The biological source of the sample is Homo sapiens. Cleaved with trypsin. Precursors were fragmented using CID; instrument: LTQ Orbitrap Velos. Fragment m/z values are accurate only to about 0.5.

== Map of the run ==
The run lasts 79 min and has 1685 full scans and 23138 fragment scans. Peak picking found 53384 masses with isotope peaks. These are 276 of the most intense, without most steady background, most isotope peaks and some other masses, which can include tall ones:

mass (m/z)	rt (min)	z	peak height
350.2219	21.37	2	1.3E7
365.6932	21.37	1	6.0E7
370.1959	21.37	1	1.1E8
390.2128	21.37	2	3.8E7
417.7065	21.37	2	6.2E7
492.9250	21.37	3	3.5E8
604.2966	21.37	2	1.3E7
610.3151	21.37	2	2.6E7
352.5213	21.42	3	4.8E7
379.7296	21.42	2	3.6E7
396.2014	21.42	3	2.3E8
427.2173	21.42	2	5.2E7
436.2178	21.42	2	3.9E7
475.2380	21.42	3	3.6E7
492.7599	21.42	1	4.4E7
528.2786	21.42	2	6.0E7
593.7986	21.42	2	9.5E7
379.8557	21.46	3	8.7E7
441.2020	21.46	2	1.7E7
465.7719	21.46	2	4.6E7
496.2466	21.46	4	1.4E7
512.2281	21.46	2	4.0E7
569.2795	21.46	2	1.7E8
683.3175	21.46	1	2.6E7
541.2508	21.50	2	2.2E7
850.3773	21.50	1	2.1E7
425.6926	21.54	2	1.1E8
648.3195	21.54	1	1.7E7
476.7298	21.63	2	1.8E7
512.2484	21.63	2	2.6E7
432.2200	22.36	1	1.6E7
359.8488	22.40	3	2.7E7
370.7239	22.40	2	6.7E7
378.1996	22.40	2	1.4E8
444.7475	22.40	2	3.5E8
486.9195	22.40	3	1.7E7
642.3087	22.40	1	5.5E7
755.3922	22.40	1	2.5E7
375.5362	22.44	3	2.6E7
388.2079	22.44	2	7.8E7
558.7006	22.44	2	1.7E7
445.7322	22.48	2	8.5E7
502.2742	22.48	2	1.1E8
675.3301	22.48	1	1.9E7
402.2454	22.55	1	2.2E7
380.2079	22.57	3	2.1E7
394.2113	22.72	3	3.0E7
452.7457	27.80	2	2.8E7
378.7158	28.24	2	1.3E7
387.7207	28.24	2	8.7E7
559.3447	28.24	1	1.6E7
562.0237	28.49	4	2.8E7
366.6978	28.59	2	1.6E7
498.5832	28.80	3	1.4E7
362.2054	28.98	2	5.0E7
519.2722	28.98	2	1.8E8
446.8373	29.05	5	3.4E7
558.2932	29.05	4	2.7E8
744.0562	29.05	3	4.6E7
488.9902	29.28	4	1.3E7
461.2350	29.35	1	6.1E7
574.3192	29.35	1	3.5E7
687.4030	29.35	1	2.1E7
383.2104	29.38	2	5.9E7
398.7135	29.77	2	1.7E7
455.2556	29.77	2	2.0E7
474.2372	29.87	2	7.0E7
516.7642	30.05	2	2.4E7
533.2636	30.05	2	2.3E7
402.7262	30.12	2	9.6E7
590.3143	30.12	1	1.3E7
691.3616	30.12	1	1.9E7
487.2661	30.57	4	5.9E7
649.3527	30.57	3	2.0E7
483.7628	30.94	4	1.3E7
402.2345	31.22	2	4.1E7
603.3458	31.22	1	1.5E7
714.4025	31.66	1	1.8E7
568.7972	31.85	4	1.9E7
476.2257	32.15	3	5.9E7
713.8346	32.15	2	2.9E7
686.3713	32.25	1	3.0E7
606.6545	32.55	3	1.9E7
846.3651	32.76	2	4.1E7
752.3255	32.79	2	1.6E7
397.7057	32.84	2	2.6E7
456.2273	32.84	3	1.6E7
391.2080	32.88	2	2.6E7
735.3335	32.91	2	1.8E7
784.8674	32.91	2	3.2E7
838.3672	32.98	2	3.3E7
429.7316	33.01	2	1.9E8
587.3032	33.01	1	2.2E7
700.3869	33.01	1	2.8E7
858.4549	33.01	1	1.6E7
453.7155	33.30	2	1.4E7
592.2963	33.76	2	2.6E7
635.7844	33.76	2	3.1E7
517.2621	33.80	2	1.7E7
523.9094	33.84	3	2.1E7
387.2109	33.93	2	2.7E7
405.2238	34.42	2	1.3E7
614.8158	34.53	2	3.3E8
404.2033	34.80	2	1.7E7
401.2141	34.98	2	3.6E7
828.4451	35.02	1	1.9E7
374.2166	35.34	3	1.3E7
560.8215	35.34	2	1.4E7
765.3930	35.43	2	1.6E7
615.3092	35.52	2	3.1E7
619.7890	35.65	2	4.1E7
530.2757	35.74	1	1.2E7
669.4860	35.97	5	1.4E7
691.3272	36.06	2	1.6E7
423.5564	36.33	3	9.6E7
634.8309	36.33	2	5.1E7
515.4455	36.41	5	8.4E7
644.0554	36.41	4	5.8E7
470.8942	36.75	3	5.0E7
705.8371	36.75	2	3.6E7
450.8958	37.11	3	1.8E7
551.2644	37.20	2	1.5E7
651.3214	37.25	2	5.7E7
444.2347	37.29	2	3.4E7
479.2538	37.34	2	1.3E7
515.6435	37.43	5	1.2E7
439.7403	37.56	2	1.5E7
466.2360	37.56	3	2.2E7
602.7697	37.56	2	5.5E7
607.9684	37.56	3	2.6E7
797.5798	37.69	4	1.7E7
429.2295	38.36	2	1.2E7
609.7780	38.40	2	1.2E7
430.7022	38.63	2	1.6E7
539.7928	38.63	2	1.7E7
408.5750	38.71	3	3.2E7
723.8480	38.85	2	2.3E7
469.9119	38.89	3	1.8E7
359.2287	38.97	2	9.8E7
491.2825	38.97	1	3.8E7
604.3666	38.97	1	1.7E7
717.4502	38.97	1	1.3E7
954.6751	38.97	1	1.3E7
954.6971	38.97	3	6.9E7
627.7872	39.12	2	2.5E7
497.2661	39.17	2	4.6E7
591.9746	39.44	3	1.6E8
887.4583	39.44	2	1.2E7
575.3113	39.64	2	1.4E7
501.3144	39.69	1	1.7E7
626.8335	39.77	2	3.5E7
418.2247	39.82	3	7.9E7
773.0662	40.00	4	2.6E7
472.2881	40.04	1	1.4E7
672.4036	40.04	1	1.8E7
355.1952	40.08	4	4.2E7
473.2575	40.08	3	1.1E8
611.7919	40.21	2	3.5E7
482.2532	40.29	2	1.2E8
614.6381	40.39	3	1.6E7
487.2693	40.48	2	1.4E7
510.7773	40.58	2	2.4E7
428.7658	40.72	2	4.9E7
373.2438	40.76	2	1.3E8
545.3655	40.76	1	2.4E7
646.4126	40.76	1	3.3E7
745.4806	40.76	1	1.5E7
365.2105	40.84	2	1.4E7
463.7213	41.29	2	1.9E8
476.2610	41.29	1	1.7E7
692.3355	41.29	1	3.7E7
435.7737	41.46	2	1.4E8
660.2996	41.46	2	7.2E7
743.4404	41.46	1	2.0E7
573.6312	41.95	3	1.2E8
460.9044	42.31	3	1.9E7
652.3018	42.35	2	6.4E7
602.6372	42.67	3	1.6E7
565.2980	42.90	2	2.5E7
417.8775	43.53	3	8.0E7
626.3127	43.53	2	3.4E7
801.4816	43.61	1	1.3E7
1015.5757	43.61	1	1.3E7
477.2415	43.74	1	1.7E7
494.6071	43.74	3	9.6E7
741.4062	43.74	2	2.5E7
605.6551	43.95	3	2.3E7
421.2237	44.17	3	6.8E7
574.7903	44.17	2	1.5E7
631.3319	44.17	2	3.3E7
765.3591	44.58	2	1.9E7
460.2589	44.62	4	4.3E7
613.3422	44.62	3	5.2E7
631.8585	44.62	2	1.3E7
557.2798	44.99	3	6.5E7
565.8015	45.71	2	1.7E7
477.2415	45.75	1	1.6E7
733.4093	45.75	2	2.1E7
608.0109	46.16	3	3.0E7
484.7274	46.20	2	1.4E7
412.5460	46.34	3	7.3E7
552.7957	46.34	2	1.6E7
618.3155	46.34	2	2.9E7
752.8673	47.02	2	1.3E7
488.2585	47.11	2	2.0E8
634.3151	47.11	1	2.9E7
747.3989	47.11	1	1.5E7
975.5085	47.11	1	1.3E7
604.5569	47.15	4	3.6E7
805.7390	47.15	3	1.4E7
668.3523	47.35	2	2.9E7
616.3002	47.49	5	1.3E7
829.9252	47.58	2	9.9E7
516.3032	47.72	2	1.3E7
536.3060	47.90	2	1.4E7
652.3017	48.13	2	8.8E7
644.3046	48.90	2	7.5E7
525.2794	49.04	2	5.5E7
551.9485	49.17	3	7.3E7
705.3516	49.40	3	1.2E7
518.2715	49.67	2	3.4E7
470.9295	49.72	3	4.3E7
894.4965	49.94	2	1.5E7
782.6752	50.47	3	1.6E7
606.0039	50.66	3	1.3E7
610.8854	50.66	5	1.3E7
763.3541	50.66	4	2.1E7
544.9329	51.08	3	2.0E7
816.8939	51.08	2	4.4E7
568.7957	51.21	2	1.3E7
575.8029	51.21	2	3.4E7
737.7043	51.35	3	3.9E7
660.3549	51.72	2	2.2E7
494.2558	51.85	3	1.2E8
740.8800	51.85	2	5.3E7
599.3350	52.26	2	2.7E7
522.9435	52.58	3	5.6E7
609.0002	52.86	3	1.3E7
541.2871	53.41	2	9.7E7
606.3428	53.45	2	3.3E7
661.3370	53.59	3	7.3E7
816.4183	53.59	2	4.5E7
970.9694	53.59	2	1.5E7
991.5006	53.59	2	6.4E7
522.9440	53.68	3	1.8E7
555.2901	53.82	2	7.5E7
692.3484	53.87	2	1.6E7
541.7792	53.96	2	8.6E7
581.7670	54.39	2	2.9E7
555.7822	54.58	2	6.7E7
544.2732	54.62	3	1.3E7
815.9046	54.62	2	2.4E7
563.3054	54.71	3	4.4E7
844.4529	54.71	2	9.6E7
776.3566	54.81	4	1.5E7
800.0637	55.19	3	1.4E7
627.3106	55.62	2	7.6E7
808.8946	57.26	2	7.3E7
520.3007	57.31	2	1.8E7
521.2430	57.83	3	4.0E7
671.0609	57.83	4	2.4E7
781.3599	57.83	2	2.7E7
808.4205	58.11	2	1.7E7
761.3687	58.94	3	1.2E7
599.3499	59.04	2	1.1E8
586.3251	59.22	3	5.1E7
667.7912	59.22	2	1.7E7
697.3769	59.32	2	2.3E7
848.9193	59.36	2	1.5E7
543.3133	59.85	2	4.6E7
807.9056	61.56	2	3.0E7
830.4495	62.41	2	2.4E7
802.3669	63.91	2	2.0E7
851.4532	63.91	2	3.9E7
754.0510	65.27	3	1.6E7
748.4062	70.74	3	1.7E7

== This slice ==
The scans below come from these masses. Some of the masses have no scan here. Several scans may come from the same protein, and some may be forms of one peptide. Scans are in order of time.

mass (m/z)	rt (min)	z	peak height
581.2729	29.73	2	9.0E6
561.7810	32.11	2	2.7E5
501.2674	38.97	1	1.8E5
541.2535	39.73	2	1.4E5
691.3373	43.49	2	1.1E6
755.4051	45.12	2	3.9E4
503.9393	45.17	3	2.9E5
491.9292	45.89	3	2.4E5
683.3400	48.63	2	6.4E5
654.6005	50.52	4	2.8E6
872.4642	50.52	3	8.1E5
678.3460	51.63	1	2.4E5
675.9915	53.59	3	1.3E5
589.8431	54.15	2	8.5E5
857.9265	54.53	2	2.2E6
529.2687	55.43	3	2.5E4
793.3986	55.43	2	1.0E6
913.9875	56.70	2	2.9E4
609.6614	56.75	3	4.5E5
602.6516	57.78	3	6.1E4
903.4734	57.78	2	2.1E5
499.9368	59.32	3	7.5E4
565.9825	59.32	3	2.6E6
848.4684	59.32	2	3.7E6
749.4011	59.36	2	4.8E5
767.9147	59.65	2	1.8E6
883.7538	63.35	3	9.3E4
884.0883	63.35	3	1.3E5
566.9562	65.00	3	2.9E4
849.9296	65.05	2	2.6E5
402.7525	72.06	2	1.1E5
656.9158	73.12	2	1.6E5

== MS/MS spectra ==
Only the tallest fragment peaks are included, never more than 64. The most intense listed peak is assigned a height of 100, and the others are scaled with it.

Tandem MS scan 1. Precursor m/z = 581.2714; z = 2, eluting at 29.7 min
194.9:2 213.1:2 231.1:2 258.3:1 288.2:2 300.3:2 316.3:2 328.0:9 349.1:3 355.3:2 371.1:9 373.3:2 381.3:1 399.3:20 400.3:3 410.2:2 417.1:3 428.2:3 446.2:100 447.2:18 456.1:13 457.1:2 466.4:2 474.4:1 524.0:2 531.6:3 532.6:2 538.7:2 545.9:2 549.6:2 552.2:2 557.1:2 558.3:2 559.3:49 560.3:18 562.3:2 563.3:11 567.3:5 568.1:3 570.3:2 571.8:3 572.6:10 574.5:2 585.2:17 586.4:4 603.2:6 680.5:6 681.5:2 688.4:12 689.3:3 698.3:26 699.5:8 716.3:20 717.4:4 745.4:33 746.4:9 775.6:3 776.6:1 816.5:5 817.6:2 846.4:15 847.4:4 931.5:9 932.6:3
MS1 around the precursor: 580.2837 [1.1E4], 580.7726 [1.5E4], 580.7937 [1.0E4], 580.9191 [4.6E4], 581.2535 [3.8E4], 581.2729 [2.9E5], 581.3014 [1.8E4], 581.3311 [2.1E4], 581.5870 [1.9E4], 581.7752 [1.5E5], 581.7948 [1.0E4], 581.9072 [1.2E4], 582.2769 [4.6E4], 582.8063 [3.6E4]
Peak labels: b2 at 231.1 | b3-H2O at 328.0 | y3 at 349.1 | b4-H2O at 399.3 | b4-H2O M+1 at 400.3 | b4 at 417.1 | y4-H2O at 428.2 | y4 at 446.2 | y4 M+1 at 447.2 | b5-H2O at 456.1 | b5-H2O M+1 at 457.1 | y9++ at 466.4 | y5 at 559.3 | y5 M+1 at 560.3 | parent-H2O++ at 572.6 | b6-H2O at 585.2 | b6-H2O M+1 at 586.4 | b6 at 603.2 | y6 at 688.4 | y6 M+1 at 689.3 | b7-H2O at 698.3 | b7-H2O M+1 at 699.5 | b7 at 716.3 | b7 M+1 at 717.4 | y7 at 745.4 | y7 M+1 at 746.4 | y8 at 816.5 | y8 M+1 at 817.6 | y9 at 931.5 | y9 M+1 at 932.6
Assignment: ETDAGELPSSR (prob. 0.99)

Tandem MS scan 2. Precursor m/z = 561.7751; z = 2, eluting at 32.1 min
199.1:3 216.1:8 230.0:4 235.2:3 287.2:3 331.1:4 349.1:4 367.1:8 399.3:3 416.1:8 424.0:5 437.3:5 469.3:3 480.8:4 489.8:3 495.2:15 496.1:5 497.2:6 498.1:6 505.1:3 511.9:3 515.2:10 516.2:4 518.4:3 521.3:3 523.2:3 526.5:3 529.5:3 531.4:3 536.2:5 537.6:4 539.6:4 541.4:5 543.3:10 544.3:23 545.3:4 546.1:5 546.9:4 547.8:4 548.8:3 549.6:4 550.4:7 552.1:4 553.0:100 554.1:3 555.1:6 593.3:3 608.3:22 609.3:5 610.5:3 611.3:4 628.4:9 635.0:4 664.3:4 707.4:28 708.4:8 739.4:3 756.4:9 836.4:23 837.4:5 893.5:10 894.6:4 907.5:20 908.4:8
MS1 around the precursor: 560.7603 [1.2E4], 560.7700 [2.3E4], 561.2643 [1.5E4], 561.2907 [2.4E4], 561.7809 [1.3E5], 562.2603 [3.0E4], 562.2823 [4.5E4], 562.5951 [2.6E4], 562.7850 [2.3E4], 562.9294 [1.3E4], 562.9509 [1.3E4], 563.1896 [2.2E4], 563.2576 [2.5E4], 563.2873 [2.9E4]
Peak labels: b2-NH3 at 199.1 | b2 at 216.1 | b3 at 287.2 | y3 at 367.1 | b4 at 416.1 | y4 at 495.2 | y4 M+1 at 496.1 | b5-H2O at 497.2 | b5 at 515.2 | b5 M+1 at 516.2 | parent-H2O++ at 553.0 | y5 at 608.3 | y5 M+1 at 609.3 | b6-NH3 at 611.3 | b6 at 628.4 | y6 at 707.4 | y6 M+1 at 708.4 | b7-NH3 at 739.4 | b7 at 756.4 | y7 at 836.4 | y7 M+1 at 837.4 | b8 at 893.5 | b8 M+1 at 894.6 | y8 at 907.5 | y8 M+1 at 908.4
Assignment: NTAEVLQHPN (prob. 0.99)

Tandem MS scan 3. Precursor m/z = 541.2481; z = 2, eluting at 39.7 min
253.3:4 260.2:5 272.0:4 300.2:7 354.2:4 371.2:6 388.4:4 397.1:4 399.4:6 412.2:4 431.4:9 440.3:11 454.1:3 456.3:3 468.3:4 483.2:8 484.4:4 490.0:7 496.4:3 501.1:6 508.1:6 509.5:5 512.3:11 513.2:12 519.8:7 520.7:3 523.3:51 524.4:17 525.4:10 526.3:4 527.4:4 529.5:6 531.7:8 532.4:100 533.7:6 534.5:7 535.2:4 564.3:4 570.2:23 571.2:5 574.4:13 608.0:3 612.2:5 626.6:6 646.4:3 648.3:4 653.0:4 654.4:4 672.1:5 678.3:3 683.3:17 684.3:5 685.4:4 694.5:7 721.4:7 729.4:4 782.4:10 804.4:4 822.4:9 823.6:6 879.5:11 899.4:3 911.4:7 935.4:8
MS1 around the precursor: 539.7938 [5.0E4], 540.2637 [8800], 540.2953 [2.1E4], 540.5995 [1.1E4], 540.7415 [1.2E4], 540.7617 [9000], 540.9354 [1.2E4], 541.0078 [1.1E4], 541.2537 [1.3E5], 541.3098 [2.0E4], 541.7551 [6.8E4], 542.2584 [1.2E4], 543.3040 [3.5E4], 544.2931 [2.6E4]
Peak labels: y3 at 388.4 | y7-H2O++ at 431.4 | y7++ at 440.3 | b5 at 508.1 | parent-H2O++ at 532.4 | y4 at 574.4 | y5 at 721.4 | y6 or b7 at 822.4 | y7 at 879.5 | b8 at 935.4
Assignment: DSGTM(ox)WQLK (prob. 0.99)

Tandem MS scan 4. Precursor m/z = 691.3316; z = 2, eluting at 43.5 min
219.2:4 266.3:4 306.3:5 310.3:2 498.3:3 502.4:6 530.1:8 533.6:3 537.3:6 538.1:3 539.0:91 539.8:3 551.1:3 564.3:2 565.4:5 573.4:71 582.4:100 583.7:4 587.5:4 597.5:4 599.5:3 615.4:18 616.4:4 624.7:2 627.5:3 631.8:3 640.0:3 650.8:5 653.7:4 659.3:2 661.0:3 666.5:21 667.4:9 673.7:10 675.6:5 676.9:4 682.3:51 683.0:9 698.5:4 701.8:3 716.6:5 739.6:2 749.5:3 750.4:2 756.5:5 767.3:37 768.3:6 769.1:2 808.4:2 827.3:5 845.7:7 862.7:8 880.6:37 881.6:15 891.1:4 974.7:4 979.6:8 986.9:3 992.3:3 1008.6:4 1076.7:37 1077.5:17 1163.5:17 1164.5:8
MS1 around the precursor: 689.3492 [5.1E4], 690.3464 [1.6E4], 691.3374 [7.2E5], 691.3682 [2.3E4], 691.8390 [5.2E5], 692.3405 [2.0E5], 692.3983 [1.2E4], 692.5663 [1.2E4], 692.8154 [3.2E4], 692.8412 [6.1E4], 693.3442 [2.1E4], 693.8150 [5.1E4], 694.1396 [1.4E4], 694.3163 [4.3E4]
Peak labels: b2 at 219.2 | b3 at 306.3 | b5 at 502.4 | y9-H2O++ at 530.1 | y4 at 537.3 | y9++ at 539.0 | y10-H2O++ at 573.4 | y10++ at 582.4 | b6-H2O at 597.5 | b6 at 615.4 | b6 M+1 at 616.4 | y5 at 666.5 | y5 M+1 at 667.4 | parent-H2O++ at 682.3 | b7-H2O at 698.5 | b7 at 716.6 | y6-H2O at 749.5 | y6 at 767.3 | y6 M+1 at 768.3 | b8 at 845.7 | y7-H2O at 862.7 | y7 at 880.6 | y7 M+1 at 881.6 | b9 at 974.7 | y8 at 979.6 | y9 at 1076.7 | y9 M+1 at 1077.5 | y10 at 1163.5 | y10 M+1 at 1164.5
Assignment: AFSPVLTEEM(ox)NK (prob. 0.99)

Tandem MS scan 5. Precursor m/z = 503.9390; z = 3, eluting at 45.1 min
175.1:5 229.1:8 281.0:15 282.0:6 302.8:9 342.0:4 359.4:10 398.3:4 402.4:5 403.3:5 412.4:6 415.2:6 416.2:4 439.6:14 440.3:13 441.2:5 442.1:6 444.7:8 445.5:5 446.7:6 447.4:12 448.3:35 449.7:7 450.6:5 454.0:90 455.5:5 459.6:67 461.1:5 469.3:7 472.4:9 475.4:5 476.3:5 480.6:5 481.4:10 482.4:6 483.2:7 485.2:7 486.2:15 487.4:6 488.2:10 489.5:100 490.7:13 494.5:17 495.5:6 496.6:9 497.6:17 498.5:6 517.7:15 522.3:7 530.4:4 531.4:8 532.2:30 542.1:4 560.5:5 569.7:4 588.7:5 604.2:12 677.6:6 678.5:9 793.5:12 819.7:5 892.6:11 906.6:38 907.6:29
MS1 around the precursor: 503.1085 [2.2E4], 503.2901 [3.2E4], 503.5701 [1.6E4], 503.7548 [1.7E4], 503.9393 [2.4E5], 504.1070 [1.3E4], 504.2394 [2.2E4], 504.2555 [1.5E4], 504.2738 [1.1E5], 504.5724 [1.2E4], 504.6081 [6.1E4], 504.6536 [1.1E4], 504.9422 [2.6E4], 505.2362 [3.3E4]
Peak labels: b6++ at 359.4 | y8++ at 454.0 | b4 at 489.5 | b4 M+1 at 490.7 | b5 or b10++ at 604.2 | y6 at 678.5 | y7 at 793.5 | y8 at 906.6
Assignment: YILVDIDDIFVGK (prob. 0.95)

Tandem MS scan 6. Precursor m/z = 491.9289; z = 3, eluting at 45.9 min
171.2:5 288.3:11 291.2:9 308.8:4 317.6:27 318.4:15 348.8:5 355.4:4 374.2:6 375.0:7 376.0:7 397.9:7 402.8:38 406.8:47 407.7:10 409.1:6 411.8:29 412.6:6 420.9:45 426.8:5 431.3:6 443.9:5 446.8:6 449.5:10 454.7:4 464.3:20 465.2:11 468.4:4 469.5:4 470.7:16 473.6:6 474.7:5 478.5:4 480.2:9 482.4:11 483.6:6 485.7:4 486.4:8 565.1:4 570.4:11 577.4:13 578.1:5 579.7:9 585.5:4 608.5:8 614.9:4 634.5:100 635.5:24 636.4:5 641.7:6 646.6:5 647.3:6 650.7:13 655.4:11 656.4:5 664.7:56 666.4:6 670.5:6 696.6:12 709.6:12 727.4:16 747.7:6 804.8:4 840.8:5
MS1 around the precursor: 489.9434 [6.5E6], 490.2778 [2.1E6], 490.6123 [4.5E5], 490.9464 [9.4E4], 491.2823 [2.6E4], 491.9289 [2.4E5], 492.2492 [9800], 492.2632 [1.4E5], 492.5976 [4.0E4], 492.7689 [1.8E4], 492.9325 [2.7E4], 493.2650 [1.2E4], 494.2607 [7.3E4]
Peak labels: b2-H2O at 171.2 | y8++ at 402.8 | b9-H2O++ at 411.8 | b9++ at 420.9 | b10++ at 449.5 | y4 at 464.3 | b12-H2O++ at 570.4 | y5 at 577.4 | b12++ at 579.7 | y6 at 634.5 | y6 M+1 at 635.5 | b14-H2O++ at 655.4 | b14++ at 664.7 | b7 at 670.5 | b8 at 727.4
Assignment: STHGSLSGLGLM(ox)GIK (prob. 0.99)

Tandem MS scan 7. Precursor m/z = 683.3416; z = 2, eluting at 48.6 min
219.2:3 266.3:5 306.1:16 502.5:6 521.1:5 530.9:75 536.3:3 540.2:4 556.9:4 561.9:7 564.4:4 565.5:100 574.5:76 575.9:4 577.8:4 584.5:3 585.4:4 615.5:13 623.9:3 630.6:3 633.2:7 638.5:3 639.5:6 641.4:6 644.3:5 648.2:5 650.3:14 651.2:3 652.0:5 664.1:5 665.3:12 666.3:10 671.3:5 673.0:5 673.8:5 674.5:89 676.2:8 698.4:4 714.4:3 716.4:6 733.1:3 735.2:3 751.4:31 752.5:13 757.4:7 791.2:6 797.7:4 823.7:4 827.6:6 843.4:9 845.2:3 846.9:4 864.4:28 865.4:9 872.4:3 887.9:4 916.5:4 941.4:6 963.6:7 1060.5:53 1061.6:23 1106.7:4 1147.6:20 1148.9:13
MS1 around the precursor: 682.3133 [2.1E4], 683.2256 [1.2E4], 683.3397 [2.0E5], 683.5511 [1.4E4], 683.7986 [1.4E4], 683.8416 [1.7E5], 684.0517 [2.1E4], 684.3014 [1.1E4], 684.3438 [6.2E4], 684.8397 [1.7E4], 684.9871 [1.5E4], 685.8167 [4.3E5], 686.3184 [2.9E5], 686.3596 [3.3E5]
Against scan 4, the neutral mass is about 15.98 Da lighter. Recurring here: scan 4's b2, b3, b6 and b7. Moved by the same mass: scan 4's y5 to 650.3, y6 to 751.4, y7 to 864.4, y8 to 963.6, y9 to 1060.5.
Peak labels: b2 at 219.2 | b3 at 306.1 | y9++ at 530.9 | y10-H2O++ at 565.5 | y10++ at 574.5 | b6 at 615.5 | y5-NH3 at 633.2 | y5 at 650.3 | y5 M+1 at 651.2 | parent-H2O++ at 674.5 | b7-H2O at 698.4 | b7 at 716.4 | y6 at 751.4 | y6 M+1 at 752.5 | y7 at 864.4 | y7 M+1 at 865.4 | y8 at 963.6 | y9 at 1060.5 | y9 M+1 at 1061.6 | y10 at 1147.6
Assignment: AFSPVLTEEMNK (prob. 0.99)

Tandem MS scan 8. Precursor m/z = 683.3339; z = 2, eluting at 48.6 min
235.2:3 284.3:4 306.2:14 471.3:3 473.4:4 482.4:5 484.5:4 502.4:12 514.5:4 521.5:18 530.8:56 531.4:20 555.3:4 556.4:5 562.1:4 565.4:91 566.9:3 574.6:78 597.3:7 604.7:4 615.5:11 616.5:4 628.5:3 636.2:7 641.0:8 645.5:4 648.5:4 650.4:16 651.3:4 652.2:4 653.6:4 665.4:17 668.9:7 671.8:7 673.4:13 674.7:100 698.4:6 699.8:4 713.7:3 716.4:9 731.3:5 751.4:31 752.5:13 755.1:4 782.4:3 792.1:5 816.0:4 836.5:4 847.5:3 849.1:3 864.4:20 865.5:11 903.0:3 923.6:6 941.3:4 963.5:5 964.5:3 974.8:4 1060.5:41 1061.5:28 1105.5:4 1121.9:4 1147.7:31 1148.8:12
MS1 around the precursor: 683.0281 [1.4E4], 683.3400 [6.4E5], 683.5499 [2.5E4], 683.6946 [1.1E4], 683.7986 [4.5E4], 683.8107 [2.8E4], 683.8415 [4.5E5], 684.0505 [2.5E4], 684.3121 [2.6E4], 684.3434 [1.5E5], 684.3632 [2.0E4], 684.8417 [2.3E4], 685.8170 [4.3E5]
Same precursor as scan 7 and at about the same time. Shared peaks include that scan's y5, y6, y7, y8, y9, y9++, y10 and y10++.
Peak labels: b3 at 306.2 | y8++ at 482.4 | b5 at 502.4 | y4 at 521.5 | y9++ at 530.8 | y10-H2O++ at 565.4 | y10++ at 574.6 | b6-H2O at 597.3 | b6 at 615.5 | b6 M+1 at 616.5 | y5 at 650.4 | y5 M+1 at 651.3 | parent-H2O++ at 674.7 | b7-H2O at 698.4 | b7 at 716.4 | y6 at 751.4 | y6 M+1 at 752.5 | y7-NH3 at 847.5 | y7 at 864.4 | y7 M+1 at 865.5 | y8 at 963.5 | y8 M+1 at 964.5 | y9 at 1060.5 | y9 M+1 at 1061.5 | b10 at 1105.5 | y10 at 1147.7 | y10 M+1 at 1148.8
Assignment: AFSPVLTEEMNK (prob. 0.99)

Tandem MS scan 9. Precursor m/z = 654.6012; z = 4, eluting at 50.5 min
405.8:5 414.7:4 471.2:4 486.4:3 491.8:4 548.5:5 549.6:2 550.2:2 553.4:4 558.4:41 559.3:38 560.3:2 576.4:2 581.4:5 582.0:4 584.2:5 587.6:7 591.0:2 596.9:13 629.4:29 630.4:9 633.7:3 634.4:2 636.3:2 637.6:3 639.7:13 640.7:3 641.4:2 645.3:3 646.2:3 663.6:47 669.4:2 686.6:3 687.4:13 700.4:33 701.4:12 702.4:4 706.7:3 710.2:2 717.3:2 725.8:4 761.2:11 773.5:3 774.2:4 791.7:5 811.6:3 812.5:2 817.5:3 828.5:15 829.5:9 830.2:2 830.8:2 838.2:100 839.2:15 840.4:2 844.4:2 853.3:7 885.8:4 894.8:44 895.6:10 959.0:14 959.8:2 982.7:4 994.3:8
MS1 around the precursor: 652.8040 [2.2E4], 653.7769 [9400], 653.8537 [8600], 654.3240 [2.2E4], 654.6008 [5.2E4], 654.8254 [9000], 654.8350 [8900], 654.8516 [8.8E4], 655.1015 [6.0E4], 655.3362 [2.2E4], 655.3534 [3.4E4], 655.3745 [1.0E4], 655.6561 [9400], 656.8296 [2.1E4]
Peak labels: y5 at 558.4 | b16+++ at 596.9 | y6 at 629.4 | y6 M+1 at 630.4 | b17+++ at 639.7 | b6 at 669.4 | y7 at 700.4 | y7 M+1 at 701.4 | y14++ at 761.2 | y8 at 828.5 | y8 M+1 at 829.5 | b15++ at 838.2 | b16++ at 894.8 | b17++ at 959.0 | b9 at 982.7
Assignment: KIAELNLEALANHQEIQAAGQEPK (prob. 0.99)

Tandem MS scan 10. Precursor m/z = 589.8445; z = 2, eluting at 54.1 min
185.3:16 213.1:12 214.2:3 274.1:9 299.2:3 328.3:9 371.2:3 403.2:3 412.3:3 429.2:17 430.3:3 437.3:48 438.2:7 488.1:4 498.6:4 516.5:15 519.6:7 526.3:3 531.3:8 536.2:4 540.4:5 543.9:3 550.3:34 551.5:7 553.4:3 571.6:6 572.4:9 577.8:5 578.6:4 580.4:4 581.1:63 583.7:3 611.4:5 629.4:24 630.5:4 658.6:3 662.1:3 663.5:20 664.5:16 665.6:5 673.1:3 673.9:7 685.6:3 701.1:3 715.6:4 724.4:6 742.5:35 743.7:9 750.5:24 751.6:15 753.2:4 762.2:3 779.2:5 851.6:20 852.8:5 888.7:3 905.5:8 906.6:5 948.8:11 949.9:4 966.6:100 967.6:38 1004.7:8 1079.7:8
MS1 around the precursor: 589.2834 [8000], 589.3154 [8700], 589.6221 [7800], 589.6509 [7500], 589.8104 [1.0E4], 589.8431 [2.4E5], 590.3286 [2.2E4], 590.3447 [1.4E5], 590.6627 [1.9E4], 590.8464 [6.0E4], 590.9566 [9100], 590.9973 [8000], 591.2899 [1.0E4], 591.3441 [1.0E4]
Peak labels: a2 at 185.3 | b2 at 213.1 | y2 at 274.1 | b3 at 328.3 | b4 at 429.2 | b4 M+1 at 430.3 | y3 at 437.3 | y3 M+1 at 438.2 | b5 at 516.5 | y9++ at 540.4 | y4 at 550.3 | y4 M+1 at 551.5 | parent-H2O++ at 581.1 | b6-H2O at 611.4 | b6 at 629.4 | b6 M+1 at 630.5 | y5 at 663.5 | b7-H2O at 724.4 | b7 at 742.5 | y6 at 750.5 | y6 M+1 at 751.6 | y7 at 851.6 | y7 M+1 at 852.8 | b8 at 905.5 | b8 M+1 at 906.6 | y8 at 966.6 | y8 M+1 at 967.6 | b9 at 1004.7 | y9 at 1079.7
Assignment: VIDTSLLYVR (prob. 0.99)

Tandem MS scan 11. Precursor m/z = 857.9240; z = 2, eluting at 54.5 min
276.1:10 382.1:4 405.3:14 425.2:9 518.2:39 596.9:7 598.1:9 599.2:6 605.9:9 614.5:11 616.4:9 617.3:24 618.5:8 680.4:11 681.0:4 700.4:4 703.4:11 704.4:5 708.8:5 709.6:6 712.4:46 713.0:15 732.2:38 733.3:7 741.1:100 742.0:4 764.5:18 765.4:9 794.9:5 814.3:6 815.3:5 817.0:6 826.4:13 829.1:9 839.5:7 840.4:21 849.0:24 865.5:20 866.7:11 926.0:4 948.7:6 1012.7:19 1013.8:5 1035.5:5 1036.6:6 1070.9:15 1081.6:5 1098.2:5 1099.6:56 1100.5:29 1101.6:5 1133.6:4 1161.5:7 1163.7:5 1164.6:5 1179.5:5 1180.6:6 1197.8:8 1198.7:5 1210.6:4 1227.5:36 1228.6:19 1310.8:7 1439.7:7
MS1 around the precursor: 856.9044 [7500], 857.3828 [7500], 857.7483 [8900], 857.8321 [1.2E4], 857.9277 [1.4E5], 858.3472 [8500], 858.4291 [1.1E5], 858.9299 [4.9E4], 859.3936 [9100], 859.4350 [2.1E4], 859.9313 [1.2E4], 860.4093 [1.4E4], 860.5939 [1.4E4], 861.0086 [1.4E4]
Peak labels: y2 at 276.1 | y3 at 405.3 | y4 at 518.2 | b6-H2O at 598.1 | y10++ at 614.5 | b6 at 616.4 | y5 at 617.3 | y5 M+1 at 618.5 | b7 at 703.4 | b7 M+1 at 704.4 | y12++ at 712.4 | y13-H2O++ at 732.2 | y13++ at 741.1 | y6 at 764.5 | y6 M+1 at 765.4 | parent-H2O++ at 849.0 | y7 at 865.5 | y7 M+1 at 866.7 | y8 at 1012.7 | y8 M+1 at 1013.8 | y9 at 1099.6 | y9 M+1 at 1100.5 | b11-H2O at 1179.5 | b11-NH3 at 1180.6 | b11 at 1197.8 | b11 M+1 at 1198.7 | y10-NH3 at 1210.6 | y10 at 1227.5 | y10 M+1 at 1228.6 | b12 at 1310.8 | b13 at 1439.7
Assignment: SFGPVQSM(ox)TFVLETR (prob. 0.99)

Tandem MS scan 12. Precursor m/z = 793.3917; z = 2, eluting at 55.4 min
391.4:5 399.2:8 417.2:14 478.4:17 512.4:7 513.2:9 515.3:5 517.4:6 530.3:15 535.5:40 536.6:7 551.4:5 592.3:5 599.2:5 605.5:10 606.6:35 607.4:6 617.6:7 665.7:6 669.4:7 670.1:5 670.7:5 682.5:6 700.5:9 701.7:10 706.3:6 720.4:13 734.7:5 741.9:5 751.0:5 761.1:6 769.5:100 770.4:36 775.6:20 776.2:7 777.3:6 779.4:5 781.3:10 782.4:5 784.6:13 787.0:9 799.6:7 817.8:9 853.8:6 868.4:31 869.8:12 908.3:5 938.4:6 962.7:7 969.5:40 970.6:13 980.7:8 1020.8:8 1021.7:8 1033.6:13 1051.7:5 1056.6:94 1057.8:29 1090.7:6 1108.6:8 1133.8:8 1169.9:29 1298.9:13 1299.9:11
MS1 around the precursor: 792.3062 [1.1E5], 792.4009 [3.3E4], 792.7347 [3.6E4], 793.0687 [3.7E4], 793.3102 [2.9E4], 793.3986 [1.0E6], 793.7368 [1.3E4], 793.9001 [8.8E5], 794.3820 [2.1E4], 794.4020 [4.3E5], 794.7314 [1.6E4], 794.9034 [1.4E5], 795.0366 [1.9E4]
Peak labels: b3-H2O at 399.2 | b3 at 417.2 | y4 at 478.4 | b4-H2O at 512.4 | y5-H2O at 517.4 | b4 at 530.3 | y5 at 535.5 | y5 M+1 at 536.6 | b5-H2O at 599.2 | y6 at 606.6 | y6 M+1 at 607.4 | b5 at 617.6 | b6-H2O or y13++ at 700.5 | y7 at 769.5 | y7 M+1 at 770.4 | parent-H2O++ at 784.6 | b7-H2O at 799.6 | y8 at 868.4 | y9 at 969.5 | y9 M+1 at 970.6 | b8 at 980.7 | b9-H2O at 1033.6 | b9 at 1051.7 | y10 at 1056.6 | b10-H2O at 1090.7 | b10 at 1108.6 | y11 at 1169.9 | y12 at 1298.9 | y12 M+1 at 1299.9
Assignment: WTEISTVYAGPFSK (prob. 0.99)

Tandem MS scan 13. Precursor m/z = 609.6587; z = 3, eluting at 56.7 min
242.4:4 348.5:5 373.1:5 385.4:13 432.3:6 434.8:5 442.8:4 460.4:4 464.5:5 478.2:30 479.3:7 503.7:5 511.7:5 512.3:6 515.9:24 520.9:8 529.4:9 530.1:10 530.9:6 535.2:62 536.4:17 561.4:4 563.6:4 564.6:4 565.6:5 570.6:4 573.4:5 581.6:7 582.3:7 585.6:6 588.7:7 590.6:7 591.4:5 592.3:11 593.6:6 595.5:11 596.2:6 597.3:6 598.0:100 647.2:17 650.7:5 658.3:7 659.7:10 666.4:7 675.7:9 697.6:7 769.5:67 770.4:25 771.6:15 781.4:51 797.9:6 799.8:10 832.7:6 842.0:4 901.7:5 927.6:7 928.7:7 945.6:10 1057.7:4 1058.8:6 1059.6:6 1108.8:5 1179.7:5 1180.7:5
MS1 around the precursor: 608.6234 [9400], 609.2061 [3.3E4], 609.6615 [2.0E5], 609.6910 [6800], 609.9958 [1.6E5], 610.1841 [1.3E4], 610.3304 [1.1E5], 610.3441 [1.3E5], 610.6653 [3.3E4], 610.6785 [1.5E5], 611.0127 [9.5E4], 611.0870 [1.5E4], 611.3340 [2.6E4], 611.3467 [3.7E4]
Relative to scan 12, the neutral mass is about 241.19 Da heavier. The peaks in common include that scan's y4, y5 and y7.
Peak labels: y7++ at 385.4 | y8++ at 434.8 | y4-H2O at 460.4 | y4 at 478.2 | y4 M+1 at 479.3 | b4-NH3 at 512.3 | b9-H2O++ at 520.9 | b4 at 529.4 | b9++ at 530.1 | y5 at 535.2 | y5 M+1 at 536.4 | y11++ at 585.6 | b11++ at 647.2 | b12++ at 675.7 | y7 at 769.5 | y7 M+1 at 770.4 | b9 at 1058.8
Assignment: IKWTEISTVYAGPFSK (prob. 0.99)

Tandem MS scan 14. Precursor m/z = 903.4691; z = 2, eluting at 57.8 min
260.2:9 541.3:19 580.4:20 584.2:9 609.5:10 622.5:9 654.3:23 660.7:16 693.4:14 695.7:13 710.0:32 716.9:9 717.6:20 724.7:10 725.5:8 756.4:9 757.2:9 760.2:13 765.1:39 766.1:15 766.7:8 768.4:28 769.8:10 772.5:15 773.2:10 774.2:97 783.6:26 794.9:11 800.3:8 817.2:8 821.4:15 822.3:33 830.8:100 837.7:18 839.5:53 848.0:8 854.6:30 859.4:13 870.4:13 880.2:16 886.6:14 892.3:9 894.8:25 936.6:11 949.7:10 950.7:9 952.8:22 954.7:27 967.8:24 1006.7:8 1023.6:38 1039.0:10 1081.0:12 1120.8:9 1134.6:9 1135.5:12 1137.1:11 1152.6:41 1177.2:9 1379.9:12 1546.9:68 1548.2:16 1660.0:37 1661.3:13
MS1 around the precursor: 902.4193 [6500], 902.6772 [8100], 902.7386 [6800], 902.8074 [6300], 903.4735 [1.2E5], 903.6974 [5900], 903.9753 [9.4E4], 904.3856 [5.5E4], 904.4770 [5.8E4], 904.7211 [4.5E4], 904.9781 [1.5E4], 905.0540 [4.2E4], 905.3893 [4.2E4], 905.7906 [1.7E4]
Peak labels: y2 at 260.2 | b5 at 541.3 | y5 or b6 at 654.3 | b7-NH3 at 766.7 | y6 at 768.4 | b14++ at 774.2 | b7 at 783.6 | y7-H2O at 821.4 | b15++ at 830.8 | b8-NH3 at 837.7 | y7 at 839.5 | b8 at 854.6 | parent-H2O++ at 894.8 | b9-H2O at 949.7 | y8 at 952.8 | b9 at 967.8 | y9-NH3 at 1006.7 | y9 at 1023.6 | b11-H2O or y10-H2O at 1134.6 | y10 at 1152.6 | y12 at 1379.9 | b14 at 1546.9 | b15 at 1660.0
Assignment: IAELNLEALANHQEIQ (prob. 0.99)

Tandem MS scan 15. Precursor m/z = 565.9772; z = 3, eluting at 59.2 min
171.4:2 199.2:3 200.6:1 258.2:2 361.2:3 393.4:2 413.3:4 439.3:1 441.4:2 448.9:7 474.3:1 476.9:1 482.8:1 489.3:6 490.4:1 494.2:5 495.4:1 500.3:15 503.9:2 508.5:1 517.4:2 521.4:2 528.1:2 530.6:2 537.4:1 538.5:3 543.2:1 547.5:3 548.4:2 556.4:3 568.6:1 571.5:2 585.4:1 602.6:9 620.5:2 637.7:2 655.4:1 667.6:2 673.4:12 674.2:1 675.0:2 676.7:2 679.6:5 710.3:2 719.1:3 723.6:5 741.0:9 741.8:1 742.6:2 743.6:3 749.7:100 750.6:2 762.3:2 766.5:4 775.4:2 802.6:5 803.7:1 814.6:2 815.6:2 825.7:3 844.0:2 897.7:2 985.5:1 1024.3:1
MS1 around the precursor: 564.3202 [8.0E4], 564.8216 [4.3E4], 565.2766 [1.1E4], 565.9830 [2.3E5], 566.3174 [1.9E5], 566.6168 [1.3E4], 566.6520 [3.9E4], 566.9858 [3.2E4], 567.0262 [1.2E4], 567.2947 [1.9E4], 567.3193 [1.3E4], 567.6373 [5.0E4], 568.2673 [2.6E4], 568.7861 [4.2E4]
Peak labels: b2 at 199.2 | y3 at 361.2 | y4 at 489.3 | y9-H2O++ at 521.4 | y5 at 602.6 | y6 at 673.4 | b13++ at 719.1 | y13++ at 749.7 | b7 at 766.5 | b14++ at 775.4 | y7 at 802.6 | y7 M+1 at 803.7
Assignment: VVPPPFEQEALQTLK (prob. 0.99)

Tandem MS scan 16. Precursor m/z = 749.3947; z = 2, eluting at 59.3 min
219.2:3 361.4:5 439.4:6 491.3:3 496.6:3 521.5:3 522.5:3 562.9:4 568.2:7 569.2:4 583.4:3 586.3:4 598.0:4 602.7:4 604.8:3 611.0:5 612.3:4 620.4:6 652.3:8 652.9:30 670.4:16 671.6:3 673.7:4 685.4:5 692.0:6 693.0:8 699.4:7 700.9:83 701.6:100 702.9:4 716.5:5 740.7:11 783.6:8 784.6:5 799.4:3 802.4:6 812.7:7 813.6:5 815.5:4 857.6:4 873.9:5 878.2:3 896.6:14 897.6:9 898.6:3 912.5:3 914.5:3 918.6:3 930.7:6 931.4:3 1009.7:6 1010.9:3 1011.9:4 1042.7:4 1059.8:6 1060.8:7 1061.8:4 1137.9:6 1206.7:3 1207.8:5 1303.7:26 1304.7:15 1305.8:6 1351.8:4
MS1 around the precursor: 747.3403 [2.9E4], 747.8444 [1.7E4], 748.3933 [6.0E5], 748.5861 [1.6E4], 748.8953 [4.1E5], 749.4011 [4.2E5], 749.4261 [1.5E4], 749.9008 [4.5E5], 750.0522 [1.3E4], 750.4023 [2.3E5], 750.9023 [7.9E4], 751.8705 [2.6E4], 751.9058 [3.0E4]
Against scan 15, this peptide measures about 198.13 Da lighter. Shared peaks include that scan's y3, y5 and y6.
Peak labels: y3 at 361.4 | b4 at 439.4 | y5 at 602.7 | y6 at 673.7 | y12++ at 700.9 | parent-H2O++ at 740.7 | b8 at 896.6 | b8 M+1 at 897.6 | y8 at 930.7 | b9 at 1009.7 | b9 M+1 at 1010.9 | y9-NH3 at 1042.7 | y9 at 1059.8 | b10 at 1137.9 | y10 at 1206.7 | y11 at 1303.7 | y11 M+1 at 1304.7 | b12 at 1351.8
Assignment: PPPFEQEALQTLK (prob. 0.99)

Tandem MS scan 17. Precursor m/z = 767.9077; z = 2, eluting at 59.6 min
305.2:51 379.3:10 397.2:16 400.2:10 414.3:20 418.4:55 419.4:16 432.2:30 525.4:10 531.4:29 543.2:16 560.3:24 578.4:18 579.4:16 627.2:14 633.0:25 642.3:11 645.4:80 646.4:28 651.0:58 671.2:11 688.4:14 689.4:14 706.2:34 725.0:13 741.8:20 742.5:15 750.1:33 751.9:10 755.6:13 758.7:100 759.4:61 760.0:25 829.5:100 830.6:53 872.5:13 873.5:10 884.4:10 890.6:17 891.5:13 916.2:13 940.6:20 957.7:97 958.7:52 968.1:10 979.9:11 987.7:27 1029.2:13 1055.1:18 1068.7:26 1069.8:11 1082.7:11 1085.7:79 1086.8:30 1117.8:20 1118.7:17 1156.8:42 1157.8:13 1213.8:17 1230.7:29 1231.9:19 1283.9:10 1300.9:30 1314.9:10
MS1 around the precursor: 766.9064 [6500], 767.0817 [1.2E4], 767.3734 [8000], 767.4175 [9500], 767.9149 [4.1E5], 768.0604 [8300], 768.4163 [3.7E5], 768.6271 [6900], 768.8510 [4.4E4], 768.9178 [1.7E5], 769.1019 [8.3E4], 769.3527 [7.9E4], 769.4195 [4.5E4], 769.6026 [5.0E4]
Peak labels: y3 at 305.2 | b4 at 379.3 | y4 at 418.4 | y4 M+1 at 419.4 | b5-H2O at 432.2 | y5 at 531.4 | b6-H2O at 560.3 | b6 at 578.4 | y6 at 645.4 | y6 M+1 at 646.4 | y13++ at 651.0 | b7-H2O at 688.4 | b7 at 706.2 | y7 at 758.7 | y8 at 829.5 | y8 M+1 at 830.6 | b9-H2O at 872.5 | b9 at 890.6 | y9-NH3 at 940.6 | y9 at 957.7 | y9 M+1 at 958.7 | y10-NH3 at 1068.7 | y10-NH3 M+1 at 1069.8 | y10 at 1085.7 | y10 M+1 at 1086.8 | b11 at 1117.8 | b11 M+1 at 1118.7 | y11 at 1156.8 | y11 M+1 at 1157.8 | b12 at 1230.7 | b12 M+1 at 1231.9 | y13-NH3 at 1283.9 | y13 at 1300.9
Assignment: SFGSAQQALNILTGK (prob. 0.99)

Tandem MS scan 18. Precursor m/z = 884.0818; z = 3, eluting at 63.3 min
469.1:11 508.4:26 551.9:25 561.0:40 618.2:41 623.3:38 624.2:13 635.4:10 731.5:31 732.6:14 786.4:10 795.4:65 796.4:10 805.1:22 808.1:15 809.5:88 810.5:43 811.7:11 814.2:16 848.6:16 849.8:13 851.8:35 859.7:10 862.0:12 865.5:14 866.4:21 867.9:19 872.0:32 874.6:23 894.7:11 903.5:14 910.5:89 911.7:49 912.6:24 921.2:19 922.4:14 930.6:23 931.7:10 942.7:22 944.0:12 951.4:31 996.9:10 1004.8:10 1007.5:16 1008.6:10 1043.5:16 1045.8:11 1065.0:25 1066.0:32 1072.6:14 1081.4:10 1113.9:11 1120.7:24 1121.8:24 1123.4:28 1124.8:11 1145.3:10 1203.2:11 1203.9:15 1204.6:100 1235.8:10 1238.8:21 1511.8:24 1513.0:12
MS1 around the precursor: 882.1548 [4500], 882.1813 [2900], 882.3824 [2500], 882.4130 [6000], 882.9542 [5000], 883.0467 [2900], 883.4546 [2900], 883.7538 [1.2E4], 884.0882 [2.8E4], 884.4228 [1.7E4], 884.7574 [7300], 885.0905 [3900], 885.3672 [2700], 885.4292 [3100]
Peak labels: y4 at 508.4 | y9++ at 561.0 | b5-H2O or y10++ at 618.2 | y5 at 623.3 | y5 M+1 at 624.2 | y13++ at 795.4 | b14-H2O++ at 805.1 | y6 at 809.5 | y6 M+1 at 810.5 | b14++ at 814.2 | y14++ at 851.8 | y7 at 910.5 | b16++ at 921.2 | b8-H2O at 930.6 | b8-H2O M+1 at 931.7 | y16++ at 951.4 | y17++ at 1007.5 | b9-H2O at 1043.5 | y18++ at 1065.0 | y9 at 1120.7 | y10 at 1235.8 | b13-H2O at 1511.8 | b13-H2O M+1 at 1513.0
Assignment: EIYDDLQALHTDDPLTWDYVAR as its M+1 isotope (prob. 0.55); or EIYDDLQ(deam)ALHTDDPLTWDYVAR (prob. 0.05)
The 1 Da shift has two readings: isotope or deamidation.

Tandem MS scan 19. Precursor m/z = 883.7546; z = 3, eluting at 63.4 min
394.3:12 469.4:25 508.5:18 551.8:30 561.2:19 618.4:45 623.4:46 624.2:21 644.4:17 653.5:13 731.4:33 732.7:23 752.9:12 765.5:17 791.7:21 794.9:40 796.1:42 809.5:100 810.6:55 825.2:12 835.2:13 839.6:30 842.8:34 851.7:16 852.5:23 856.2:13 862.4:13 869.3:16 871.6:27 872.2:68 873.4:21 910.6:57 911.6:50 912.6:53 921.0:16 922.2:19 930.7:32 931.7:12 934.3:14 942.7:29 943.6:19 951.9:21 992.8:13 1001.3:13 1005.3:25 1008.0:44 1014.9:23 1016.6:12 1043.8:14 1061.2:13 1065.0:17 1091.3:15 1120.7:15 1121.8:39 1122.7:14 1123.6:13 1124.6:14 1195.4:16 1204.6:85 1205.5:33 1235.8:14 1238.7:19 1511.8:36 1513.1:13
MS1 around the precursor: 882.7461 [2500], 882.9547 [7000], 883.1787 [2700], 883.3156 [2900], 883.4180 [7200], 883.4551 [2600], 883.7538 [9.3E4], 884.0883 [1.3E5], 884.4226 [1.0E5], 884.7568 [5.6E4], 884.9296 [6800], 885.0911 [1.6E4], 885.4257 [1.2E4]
Peak labels: y4 at 508.5 | y10++ or b5-H2O at 618.4 | y5 at 623.4 | y5 M+1 at 624.2 | b6-H2O at 731.4 | b13++ at 765.5 | y13++ at 794.9 | y6 at 809.5 | y6 M+1 at 810.6 | y14++ at 851.7 | y7 at 910.6 | b16++ at 921.0 | y18++ at 1065.0 | y9 at 1120.7 | y20++ at 1204.6 | y10 at 1235.8
Assignment: EIYDDLQALHTDDPLTWDYVAR (prob. 0.99)

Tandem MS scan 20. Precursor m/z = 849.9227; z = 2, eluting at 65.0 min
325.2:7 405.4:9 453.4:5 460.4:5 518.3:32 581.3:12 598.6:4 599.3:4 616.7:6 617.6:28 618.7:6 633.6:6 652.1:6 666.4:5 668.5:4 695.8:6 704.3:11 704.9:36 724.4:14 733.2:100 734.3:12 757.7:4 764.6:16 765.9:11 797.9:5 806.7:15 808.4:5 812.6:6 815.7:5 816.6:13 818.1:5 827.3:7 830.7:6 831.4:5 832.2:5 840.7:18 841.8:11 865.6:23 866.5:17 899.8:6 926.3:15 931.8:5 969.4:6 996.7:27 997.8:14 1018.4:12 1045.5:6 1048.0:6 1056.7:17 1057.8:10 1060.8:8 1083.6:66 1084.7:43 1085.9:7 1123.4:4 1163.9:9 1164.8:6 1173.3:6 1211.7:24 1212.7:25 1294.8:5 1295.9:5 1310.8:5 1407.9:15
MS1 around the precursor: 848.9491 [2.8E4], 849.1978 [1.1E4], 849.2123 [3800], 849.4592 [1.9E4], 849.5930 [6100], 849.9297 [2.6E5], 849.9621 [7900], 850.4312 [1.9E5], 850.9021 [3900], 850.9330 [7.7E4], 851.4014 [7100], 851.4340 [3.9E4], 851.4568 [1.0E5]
Compared with scan 11, the neutral mass is about 16.00 Da lighter. Shared peaks include scan 11's y3, y4, y5, y6 and y7. Shifted by that mass, divided by the ion's charge: scan 11's b12 to 1294.8, y8 to 996.7, y9 to 1083.6, y10 to 1211.7, y13++ to 733.2.
Peak labels: y3 at 405.4 | a5 at 460.4 | y4 at 518.3 | b6-H2O at 598.6 | y5 at 617.6 | y5 M+1 at 618.7 | y13++ at 733.2 | y6 at 764.6 | y14++ at 806.7 | b8-H2O at 816.6 | y7 at 865.6 | y7 M+1 at 866.5 | y8 at 996.7 | y8 M+1 at 997.8 | y9 at 1083.6 | y9 M+1 at 1084.7 | b11-H2O at 1163.9 | y10 at 1211.7 | b12 at 1294.8 | b12 M+1 at 1295.9 | y11 at 1310.8 | y12 at 1407.9
Assignment: SFGPVQSMTFVLETR (prob. 0.99)

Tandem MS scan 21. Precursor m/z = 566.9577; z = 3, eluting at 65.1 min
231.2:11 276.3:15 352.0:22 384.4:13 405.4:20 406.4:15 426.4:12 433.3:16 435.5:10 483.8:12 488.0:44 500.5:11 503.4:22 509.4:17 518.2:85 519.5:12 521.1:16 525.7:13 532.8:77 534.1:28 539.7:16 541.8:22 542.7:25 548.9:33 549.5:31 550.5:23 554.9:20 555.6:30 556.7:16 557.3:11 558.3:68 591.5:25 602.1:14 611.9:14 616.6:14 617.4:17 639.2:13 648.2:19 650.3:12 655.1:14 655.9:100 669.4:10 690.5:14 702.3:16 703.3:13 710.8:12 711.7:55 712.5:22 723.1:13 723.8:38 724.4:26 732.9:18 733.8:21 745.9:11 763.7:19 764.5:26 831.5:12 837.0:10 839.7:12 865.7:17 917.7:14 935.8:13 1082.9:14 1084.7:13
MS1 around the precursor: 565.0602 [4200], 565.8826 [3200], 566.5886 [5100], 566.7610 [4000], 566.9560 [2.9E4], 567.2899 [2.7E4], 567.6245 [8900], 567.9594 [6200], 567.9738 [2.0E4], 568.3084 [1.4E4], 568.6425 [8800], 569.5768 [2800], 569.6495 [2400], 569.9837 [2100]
Same neutral mass as scan 20, in a different charge state and at about the same time. Recurring here: scan 20's y3, y4, y5, y6, y7 and y13++.
Peak labels: y2 at 276.3 | y3 at 405.4 | y7++ at 433.3 | y4 at 518.2 | b10-H2O++ at 532.8 | b10++ at 541.8 | y9++ at 542.7 | b11++ at 591.5 | y5 at 617.4 | b12++ at 648.2 | y11++ at 655.9 | y13++ at 732.9 | y6 at 764.5 | y7 at 865.7
Assignment: SFGPVQSMTFVLETR (prob. 0.99)

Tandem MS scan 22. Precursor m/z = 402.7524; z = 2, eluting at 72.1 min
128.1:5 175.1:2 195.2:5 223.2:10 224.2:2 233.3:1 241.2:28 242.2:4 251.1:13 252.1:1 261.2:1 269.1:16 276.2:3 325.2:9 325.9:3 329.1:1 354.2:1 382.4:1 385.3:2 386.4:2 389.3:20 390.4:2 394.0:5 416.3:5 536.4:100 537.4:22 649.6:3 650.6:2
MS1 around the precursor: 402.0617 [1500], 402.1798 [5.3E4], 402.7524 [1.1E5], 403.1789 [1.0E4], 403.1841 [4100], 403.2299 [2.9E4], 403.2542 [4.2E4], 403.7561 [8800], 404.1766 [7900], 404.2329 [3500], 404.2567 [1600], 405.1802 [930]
Peak labels: nothing assigned
Assignment: unknown

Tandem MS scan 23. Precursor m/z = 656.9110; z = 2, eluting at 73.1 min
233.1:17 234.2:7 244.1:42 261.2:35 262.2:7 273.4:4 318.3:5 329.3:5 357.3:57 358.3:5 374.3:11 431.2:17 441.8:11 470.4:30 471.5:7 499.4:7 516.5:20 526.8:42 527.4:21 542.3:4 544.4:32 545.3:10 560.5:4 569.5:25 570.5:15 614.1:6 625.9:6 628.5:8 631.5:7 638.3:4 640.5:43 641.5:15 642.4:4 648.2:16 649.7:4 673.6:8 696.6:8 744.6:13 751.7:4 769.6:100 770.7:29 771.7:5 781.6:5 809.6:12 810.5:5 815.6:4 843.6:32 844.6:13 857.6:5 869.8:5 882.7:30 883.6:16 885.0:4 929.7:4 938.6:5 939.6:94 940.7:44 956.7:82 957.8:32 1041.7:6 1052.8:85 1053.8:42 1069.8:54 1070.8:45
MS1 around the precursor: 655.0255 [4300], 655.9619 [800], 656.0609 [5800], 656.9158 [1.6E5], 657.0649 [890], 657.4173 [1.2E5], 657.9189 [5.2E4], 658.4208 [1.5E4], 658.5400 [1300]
Peak labels: a2 at 233.1 | y2 at 244.1 | b2 at 261.2 | y3 at 357.3 | y3 M+1 at 358.3 | b3 at 374.3 | b4 at 431.2 | y8++ at 441.8 | y4 at 470.4 | y4 M+1 at 471.5 | a5 at 516.5 | y10++ at 526.8 | b5 at 544.4 | b5 M+1 at 545.3 | y5 at 569.5 | y6 at 640.5 | y6 M+1 at 641.5 | parent-H2O++ at 648.2 | b7 at 744.6 | y7 at 769.6 | y7 M+1 at 770.7 | a8 at 815.6 | b8 at 843.6 | b8 M+1 at 844.6 | y8 at 882.7 | y8 M+1 at 883.6 | b9-H2O at 938.6 | y9 at 939.6 | y9 M+1 at 940.7 | b9 at 956.7 | b9 M+1 at 957.8 | a10 at 1041.7 | y10 at 1052.8 | y10 M+1 at 1053.8 | b10 at 1069.8 | b10 M+1 at 1070.8
Assignment: LFLGLEAVILPK (prob. 0.99)

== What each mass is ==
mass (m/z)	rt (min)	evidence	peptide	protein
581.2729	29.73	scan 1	ETDAGELPSSR	REXO5
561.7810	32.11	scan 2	NTAEVLQHPN	REXO5
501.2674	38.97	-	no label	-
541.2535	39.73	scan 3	DSGTM(ox)WQLK	UTP6
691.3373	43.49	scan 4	AFSPVLTEEM(ox)NK	REXO5
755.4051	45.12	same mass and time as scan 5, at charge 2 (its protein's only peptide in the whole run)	YILVDIDDIFVGK	NDST1 (or a close relative) (rests on one peptide)
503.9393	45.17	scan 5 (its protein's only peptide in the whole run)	YILVDIDDIFVGK	NDST1 (or a close relative) (rests on one peptide)
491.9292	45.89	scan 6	STHGSLSGLGLM(ox)GIK	REXO5
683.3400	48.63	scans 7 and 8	AFSPVLTEEMNK	REXO5
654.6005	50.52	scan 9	KIAELNLEALANHQEIQAAGQEPK	REXO5
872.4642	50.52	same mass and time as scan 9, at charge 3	KIAELNLEALANHQEIQAAGQEPK	REXO5
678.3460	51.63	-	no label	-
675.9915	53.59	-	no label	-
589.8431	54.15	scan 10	VIDTSLLYVR	REXO5
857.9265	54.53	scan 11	SFGPVQSM(ox)TFVLETR	REXO5
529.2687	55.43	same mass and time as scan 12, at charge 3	WTEISTVYAGPFSK	REXO5
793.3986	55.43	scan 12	WTEISTVYAGPFSK	REXO5
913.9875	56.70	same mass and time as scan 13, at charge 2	IKWTEISTVYAGPFSK	REXO5
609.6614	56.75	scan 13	IKWTEISTVYAGPFSK	REXO5
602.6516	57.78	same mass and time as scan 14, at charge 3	IAELNLEALANHQEIQ	REXO5
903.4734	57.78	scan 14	IAELNLEALANHQEIQ	REXO5
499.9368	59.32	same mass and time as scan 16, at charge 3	PPPFEQEALQTLK	REXO5
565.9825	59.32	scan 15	VVPPPFEQEALQTLK	REXO5
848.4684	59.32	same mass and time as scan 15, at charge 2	VVPPPFEQEALQTLK	REXO5
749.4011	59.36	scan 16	PPPFEQEALQTLK	REXO5
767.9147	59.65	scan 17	SFGSAQQALNILTGK	REXO5
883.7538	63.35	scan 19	EIYDDLQALHTDDPLTWDYVAR	UTP6
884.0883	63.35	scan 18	EIYDDLQALHTDDPLTWDYVAR as its M+1 isotope (uncertain)	UTP6, if the peptide is right
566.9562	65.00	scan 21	SFGPVQSMTFVLETR	REXO5
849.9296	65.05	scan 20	SFGPVQSMTFVLETR	REXO5
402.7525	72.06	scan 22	no label	-
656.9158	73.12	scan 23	LFLGLEAVILPK	REXO5

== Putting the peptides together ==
- Scans 1, 2, 4, 6, 7, 8, 9, 10, 11, 12, 13, 14, 15, 16, 17, 20, 21 and 23: 14 peptides of RNA exonuclease 5 (REXO5, Q96IC2). These scans cover residues 326-335, 386-419, 439-449, 484-495, 499-514, 527-541, 621-632, 649-663, 697-711 and 748-762 of its 774 residues.
- Scans 3 and 19: 2 peptides of U3 small nucleolar RNA-associated protein 6 homolog (UTP6, Q9NYH9). These scans cover residues 258-279 and 401-409 of its 597 residues. Scan 18 may belong here too.